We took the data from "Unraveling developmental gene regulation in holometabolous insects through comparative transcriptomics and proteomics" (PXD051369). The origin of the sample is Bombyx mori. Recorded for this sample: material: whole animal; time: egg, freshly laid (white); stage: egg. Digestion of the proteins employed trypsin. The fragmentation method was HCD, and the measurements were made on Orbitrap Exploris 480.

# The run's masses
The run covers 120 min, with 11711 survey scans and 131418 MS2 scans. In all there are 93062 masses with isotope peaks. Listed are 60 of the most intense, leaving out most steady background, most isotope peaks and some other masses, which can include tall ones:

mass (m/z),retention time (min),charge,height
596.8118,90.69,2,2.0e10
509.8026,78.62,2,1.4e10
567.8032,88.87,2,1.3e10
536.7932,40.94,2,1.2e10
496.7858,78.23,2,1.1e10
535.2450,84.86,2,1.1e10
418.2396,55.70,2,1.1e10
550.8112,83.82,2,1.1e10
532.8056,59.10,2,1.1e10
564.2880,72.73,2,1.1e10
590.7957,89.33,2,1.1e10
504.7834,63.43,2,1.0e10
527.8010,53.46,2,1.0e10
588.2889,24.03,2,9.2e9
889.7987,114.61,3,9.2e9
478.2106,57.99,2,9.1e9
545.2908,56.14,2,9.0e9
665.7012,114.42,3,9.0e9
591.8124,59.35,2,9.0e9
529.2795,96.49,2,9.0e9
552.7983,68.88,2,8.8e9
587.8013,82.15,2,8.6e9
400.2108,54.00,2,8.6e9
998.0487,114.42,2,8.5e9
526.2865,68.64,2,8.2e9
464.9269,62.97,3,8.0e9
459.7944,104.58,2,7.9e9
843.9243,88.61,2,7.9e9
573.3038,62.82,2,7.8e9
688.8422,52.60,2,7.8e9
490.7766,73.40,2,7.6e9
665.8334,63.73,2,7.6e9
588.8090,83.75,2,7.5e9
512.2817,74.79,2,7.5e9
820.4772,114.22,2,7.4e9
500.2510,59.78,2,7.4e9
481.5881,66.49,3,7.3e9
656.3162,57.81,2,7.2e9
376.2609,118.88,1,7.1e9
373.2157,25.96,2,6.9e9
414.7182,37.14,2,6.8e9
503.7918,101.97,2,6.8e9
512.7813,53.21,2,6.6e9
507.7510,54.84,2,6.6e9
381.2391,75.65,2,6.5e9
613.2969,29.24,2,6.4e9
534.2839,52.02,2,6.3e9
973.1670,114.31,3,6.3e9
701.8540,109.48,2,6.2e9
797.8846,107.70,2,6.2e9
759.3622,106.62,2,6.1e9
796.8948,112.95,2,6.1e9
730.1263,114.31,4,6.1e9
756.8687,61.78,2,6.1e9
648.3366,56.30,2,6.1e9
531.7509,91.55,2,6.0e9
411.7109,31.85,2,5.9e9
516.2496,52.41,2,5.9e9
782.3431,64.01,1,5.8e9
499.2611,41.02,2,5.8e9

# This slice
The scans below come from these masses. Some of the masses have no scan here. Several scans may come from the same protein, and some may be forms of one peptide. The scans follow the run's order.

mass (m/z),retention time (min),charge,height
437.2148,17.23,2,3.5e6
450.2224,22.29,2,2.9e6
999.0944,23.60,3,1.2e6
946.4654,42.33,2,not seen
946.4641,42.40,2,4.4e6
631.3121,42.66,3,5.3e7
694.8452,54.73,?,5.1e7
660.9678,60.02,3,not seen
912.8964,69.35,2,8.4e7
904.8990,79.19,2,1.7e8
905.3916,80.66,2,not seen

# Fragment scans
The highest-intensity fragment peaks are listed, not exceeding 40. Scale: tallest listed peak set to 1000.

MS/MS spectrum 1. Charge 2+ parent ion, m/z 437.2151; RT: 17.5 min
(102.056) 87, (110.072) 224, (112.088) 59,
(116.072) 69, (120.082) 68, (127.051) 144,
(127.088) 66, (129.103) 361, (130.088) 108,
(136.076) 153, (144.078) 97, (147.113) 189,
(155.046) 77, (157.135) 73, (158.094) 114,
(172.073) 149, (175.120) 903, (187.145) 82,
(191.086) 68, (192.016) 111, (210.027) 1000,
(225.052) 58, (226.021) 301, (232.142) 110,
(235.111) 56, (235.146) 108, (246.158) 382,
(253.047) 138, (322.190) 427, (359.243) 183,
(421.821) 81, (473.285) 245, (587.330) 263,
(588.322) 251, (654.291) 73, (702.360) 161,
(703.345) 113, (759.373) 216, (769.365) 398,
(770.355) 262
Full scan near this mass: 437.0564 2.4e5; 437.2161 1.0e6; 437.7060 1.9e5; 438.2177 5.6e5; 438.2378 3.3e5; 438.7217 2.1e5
Putative peptide: NGDNNIAR (confident)
Fragment assignments: 112.088 imm(R-NH3); 144.078 a2; 155.046 b2-NH3; 158.094 y1-NH3; 172.073 b2; 175.120 y1; 246.158 y2; 359.243 y3; 473.285 y4; 587.330 y5; 702.360 y6; 759.373 y7

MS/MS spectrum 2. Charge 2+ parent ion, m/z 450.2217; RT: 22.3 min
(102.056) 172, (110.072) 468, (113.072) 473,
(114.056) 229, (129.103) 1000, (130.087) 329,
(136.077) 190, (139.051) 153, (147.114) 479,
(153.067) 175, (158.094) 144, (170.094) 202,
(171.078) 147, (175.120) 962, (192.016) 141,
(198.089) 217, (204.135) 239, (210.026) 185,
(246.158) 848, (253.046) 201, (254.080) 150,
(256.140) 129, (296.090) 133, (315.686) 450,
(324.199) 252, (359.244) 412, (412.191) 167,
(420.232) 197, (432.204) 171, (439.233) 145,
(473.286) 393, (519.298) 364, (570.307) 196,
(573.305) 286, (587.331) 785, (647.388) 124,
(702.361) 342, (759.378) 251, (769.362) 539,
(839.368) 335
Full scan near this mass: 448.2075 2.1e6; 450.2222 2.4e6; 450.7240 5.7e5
Relative to scan 1, this peptide measures about 26.01 Da heavier. The peaks in common include scan 1's y1, y2, y3, y4, y5, y6 and y7. Shifted by that mass: scan 1's b2 to 198.089.
Putative peptide: (+26)-NGDNNIAR (probable)
Fragment assignments: 113.072 a1; 158.094 y1-NH3; 170.094 a2; 175.120 y1; 198.089 b2; 246.158 y2; 296.090 b3-NH3; 359.244 y3; 473.286 y4; 570.307 y5-NH3; 587.331 y5; 702.361 y6; 759.378 y7

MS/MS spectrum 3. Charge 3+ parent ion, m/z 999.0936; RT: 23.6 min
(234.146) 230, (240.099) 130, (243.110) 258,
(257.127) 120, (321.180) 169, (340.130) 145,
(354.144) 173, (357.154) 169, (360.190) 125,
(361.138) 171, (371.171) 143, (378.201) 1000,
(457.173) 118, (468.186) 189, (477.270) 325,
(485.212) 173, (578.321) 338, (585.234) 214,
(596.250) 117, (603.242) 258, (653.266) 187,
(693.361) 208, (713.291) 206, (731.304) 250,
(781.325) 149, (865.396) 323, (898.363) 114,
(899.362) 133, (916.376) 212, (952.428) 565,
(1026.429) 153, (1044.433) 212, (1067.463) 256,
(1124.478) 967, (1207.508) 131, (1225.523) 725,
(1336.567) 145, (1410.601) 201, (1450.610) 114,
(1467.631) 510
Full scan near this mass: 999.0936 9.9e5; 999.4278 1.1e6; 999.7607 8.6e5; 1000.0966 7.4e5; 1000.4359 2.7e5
Putative peptide: TSGN(deam)GGQQGQQGGNQQGGQTGDSGDDTVGSSK (probable)
Fragment assignments: 234.146 y2; 243.110 NQ internal; 257.127 QQ internal; 321.180 y3; 357.154 QGGN internal; 360.190 y4-H2O; 361.138 b4; 371.171 NQQ internal; 378.201 y4; 457.173 b6-H2O; 477.270 y5; 578.321 y6; 585.234 b7-H2O; 603.242 b7; 713.291 b8-H2O; 731.304 b8; 865.396 y9; 898.363 b10-H2O; 899.362 b10-NH3; 916.376 b10; 952.428 y10; 1026.429 b11-H2O; 1044.433 b11; 1067.463 y11; 1124.478 y12; 1207.508 y13-H2O; 1225.523 y13; 1336.567 y14-NH3; 1410.601 y15; 1450.610 y16-NH3; 1467.631 y16

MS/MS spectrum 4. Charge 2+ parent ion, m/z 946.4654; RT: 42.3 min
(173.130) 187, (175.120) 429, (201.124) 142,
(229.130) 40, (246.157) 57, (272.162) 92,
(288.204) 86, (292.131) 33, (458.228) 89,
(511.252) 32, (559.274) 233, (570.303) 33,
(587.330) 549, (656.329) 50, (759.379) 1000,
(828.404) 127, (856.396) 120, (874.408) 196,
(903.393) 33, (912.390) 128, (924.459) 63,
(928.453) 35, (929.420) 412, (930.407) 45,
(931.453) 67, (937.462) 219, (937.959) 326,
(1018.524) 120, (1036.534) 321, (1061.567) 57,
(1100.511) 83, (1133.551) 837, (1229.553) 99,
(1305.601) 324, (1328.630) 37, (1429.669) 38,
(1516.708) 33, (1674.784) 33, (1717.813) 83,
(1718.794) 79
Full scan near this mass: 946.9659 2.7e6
Against scan 1, this peptide measures about 1018.50 Da heavier. Shared peaks include scan 1's y1, y2, y5 and y7.
Putative peptide: SIASSTVESRN(deam)GDNNIAR (probable)
Fragment assignments: 173.130 a2; 175.120 y1; 201.124 b2; 229.130 y2-NH3; 246.157 y2; 272.162 b3; 559.274 y10++; 570.303 y5-NH3; 587.330 y5; 759.379 y7; 856.396 y8-H2O; 874.408 y8; 937.462 precursor-H2O++; 937.959 precursor-NH3++; 1018.524 b10; 1100.511 y10-NH3; 1133.551 b11; 1229.553 y11-NH3; 1305.601 b13; 1328.630 y12-NH3; 1429.669 y13-NH3; 1516.708 y14-NH3; 1674.784 y16-NH3; 1717.813 b17

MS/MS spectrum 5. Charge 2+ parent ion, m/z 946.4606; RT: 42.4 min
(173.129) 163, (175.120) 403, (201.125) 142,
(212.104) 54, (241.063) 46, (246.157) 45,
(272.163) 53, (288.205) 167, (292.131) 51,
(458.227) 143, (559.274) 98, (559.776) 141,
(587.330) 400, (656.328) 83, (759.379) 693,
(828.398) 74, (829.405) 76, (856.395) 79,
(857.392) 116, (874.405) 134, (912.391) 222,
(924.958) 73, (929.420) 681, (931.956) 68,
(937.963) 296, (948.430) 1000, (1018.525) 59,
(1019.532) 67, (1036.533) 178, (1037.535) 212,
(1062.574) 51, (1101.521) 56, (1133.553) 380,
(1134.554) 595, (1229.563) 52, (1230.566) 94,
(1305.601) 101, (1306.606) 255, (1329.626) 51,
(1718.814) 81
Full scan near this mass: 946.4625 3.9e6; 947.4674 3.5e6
Same precursor as scan 4 and at about the same time. The peaks in common include that scan's b11, b13, y1, y2, y5, y7, y8 and y10++.
Putative peptide: SIASSTVESRN(deam)GDNNIAR (probable)
Fragment assignments: 173.129 a2; 175.120 y1; 201.125 b2; 246.157 y2; 272.163 b3; 559.274 y10++; 587.330 y5; 759.379 y7; 856.395 y8-H2O; 874.405 y8; 1018.525 b10; 1019.532 b10 13C; 1133.553 b11; 1229.563 y11-NH3; 1305.601 b13

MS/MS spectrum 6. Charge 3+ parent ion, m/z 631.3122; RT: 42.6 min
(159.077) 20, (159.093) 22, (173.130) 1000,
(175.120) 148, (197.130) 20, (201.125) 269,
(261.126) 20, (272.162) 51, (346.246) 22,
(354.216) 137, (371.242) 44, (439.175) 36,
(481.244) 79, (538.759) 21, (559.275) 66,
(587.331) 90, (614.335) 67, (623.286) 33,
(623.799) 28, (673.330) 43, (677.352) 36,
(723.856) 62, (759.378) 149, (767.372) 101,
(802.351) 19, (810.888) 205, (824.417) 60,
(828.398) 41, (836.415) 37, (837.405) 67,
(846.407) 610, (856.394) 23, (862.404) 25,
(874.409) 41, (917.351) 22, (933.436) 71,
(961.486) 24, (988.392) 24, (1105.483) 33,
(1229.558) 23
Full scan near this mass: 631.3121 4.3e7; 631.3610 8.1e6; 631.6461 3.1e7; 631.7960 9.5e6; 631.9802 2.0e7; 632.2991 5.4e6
Same neutral mass as scan 4, in a different charge state and at about the same time. Shared peaks include scan 4's b2, b3, y1, y5, y7, y8 and y10++.
Putative peptide: SIASSTVESRN(deam)GDNNIAR (confident)
Fragment assignments: 159.077 AS internal; 173.130 a2; 175.120 y1; 201.125 b2; 272.162 b3; 559.275 y10++; 587.331 y5; 623.799 y11++; 673.330 y12++; 723.856 y13++; 759.378 y7; 767.372 y14++; 810.888 y15++; 837.405 y16-H2O++; 846.407 y16++; 856.394 y8-H2O; 874.409 y8; 1229.558 y11-NH3

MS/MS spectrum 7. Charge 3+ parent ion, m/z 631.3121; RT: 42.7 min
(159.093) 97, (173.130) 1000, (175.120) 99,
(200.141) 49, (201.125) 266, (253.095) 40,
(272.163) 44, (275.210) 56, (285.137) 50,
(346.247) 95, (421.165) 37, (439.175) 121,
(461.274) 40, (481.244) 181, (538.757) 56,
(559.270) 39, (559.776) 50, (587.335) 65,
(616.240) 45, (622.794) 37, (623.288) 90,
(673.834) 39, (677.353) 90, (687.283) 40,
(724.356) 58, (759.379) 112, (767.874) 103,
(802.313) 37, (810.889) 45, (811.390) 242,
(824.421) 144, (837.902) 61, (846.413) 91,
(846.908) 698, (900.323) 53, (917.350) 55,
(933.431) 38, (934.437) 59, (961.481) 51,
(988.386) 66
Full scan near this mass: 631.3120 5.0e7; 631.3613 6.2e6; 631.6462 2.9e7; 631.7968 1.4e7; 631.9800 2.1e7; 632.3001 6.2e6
Same precursor as scan 6 and at about the same time. Recurring here: scan 6's b2, b3, y1, y5, y7, y10++, y15++ and y16++.
Putative peptide: SIASSTVESRN(deam)GDNNIAR (probable)
Fragment assignments: 173.130 a2; 175.120 y1; 201.125 b2; 272.163 b3; 559.270 y10++; 559.776 y10++ 13C; 587.335 y5; 759.379 y7; 810.889 y15++; 837.902 y16-NH3++; 846.413 y16++

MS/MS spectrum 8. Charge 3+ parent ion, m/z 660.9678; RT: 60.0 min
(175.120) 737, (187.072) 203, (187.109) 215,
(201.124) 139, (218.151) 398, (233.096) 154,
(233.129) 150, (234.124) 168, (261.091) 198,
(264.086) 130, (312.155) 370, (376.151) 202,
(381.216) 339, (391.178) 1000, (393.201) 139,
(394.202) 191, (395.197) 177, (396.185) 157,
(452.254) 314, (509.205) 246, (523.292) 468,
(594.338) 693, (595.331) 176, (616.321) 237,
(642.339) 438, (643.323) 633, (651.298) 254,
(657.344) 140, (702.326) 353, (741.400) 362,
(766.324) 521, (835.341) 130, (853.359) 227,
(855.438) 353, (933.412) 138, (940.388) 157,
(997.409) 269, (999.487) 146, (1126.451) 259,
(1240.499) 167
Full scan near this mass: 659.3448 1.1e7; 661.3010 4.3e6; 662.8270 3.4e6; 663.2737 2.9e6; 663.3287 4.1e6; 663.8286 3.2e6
Putative peptide: RSM(ox)PYDSSGENFAAAYAK (confident)
Fragment assignments: 187.072 GE internal; 201.124 y2-NH3; 218.151 y2; 376.151 PYD internal; 381.216 y3; 391.178 b3; 452.254 y4; 523.292 y5; 651.298 b5; 702.326 b6-CH4SO; 741.400 y7; 766.324 b6; 835.341 b7-H2O; 853.359 b7; 855.438 y8; 933.412 b9-CH4SO; 940.388 b8; 997.409 b9; 1126.451 b10; 1240.499 b11

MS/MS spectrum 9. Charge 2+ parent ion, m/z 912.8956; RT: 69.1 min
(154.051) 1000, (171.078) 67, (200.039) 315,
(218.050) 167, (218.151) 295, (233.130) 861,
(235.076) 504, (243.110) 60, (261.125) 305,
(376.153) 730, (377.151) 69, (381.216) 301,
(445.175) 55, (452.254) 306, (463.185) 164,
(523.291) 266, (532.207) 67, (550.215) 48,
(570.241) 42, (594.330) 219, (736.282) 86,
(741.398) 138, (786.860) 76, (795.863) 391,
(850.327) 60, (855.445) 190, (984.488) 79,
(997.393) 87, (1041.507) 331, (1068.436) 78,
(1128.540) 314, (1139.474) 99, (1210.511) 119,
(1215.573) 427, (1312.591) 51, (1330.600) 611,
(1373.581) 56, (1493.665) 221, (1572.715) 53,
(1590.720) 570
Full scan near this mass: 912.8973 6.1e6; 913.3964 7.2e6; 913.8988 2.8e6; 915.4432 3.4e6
Relative to scan 8, this peptide measures about 156.10 Da lighter. Recurring here: scan 8's y2, y3, y4, y5, y7 and y8. Shifted by that mass: that scan's b3 to 235.076 (b2 here).
Putative peptide: SM(ox)PYDSSGENFAAAYAK (confident)
Fragment assignments: 171.078 b2-CH4SO; 218.151 y2; 233.130 PY-CO internal; 235.076 b2; 261.125 PY internal; 376.153 PYD internal; 381.216 y3; 452.254 y4; 463.185 PYDS internal; 523.291 y5; 550.215 PYDSS internal; 594.330 y6; 741.398 y7; 786.860 y15-H2O++; 795.863 y15++; 855.445 y8; 984.488 y9; 1041.507 y10; 1128.540 y11; 1215.573 y12; 1312.591 y13-H2O; 1330.600 y13; 1493.665 y14; 1572.715 y15-H2O; 1590.720 y15

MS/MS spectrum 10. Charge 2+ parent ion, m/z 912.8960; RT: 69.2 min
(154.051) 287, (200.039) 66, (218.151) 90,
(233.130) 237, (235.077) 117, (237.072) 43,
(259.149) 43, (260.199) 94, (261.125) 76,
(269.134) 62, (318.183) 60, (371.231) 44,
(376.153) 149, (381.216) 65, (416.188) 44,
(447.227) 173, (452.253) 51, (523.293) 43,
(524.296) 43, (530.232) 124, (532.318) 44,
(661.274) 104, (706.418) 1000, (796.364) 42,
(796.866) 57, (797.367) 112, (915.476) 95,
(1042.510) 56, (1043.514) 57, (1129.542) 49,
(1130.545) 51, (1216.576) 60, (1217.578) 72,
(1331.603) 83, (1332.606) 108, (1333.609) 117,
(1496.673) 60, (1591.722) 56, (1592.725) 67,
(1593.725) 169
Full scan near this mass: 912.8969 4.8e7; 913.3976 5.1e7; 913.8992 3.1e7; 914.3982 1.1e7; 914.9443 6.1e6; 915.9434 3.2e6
The same precursor as scan 9 and at about the same time. Shared peaks include that scan's b2, y2, y3, y4 and y5.
Putative peptide: SM(ox)PYDSSGENFAAAYAK (probable)
Fragment assignments: 218.151 y2; 235.077 b2; 381.216 y3; 452.253 y4; 523.293 y5

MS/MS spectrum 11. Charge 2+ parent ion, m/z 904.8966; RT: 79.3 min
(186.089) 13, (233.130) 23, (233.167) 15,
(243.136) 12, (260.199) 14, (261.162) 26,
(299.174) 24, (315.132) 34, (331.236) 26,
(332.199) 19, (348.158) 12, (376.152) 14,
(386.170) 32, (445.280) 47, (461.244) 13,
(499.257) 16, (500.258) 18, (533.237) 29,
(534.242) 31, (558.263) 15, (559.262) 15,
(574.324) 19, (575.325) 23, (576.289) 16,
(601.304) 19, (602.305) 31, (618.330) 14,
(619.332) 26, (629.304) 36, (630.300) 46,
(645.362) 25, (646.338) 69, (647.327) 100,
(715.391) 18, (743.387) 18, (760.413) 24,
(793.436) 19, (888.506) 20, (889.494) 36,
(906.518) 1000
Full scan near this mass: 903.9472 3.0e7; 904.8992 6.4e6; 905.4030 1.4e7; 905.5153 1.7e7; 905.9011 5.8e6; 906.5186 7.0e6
Putative peptide: SMPYDSSGENFAAAYAK (possible)
Fragment assignments: nothing assigned

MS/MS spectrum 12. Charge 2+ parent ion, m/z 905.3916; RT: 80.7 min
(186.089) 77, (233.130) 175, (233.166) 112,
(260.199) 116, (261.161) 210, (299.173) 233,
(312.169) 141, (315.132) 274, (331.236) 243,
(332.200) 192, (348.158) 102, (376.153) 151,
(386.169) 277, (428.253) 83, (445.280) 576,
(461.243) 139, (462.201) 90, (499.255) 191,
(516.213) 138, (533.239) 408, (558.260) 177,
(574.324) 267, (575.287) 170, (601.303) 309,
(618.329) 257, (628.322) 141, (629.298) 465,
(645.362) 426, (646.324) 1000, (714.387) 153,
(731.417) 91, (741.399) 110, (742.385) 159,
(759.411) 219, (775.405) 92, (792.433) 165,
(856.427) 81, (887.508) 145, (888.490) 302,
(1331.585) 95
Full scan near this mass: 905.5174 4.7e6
Putative peptide: SMPYDSSGEN(deam)FAAAYAK (unlikely)
Fragment assignments: 741.399 y7; 856.427 y8; 1331.585 y13

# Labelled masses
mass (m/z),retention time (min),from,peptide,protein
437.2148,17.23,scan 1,NGDNNIAR,Cuticle protein (A0A8R2R2C0)
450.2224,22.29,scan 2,(+26)-NGDNNIAR,Cuticle protein (A0A8R2R2C0)
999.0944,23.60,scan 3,TSGN(deam)GGQQGQQGGNQQGGQTGDSGDDTVGSSK,Cuticle protein (A0A8R2R2C0)
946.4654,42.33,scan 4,SIASSTVESRN(deam)GDNNIAR,Cuticle protein (A0A8R2R2C0)
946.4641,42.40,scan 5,SIASSTVESRN(deam)GDNNIAR,Cuticle protein (A0A8R2R2C0)
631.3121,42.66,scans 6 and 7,SIASSTVESRN(deam)GDNNIAR,Cuticle protein (A0A8R2R2C0)
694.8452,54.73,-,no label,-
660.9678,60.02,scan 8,RSM(ox)PYDSSGENFAAAYAK,Cuticle protein (A0A8R2R2C0)
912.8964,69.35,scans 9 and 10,SM(ox)PYDSSGENFAAAYAK,Cuticle protein (A0A8R2R2C0)
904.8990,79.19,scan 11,SMPYDSSGENFAAAYAK (uncertain),"Cuticle protein (A0A8R2R2C0), if the peptide is right"
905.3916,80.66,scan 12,SMPYDSSGEN(deam)FAAAYAK (only a guess),"Cuticle protein (A0A8R2R2C0), if the peptide is right"

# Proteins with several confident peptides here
- Scans 1, 2, 3, 4, 5, 6, 7, 8, 9 and 10: 5 peptides of Cuticle protein (A0A8R2R2C0). These scans cover residues 198-229, 231-248 and 259-276 of its 359 residues. Scans 11 and 12 may belong here too.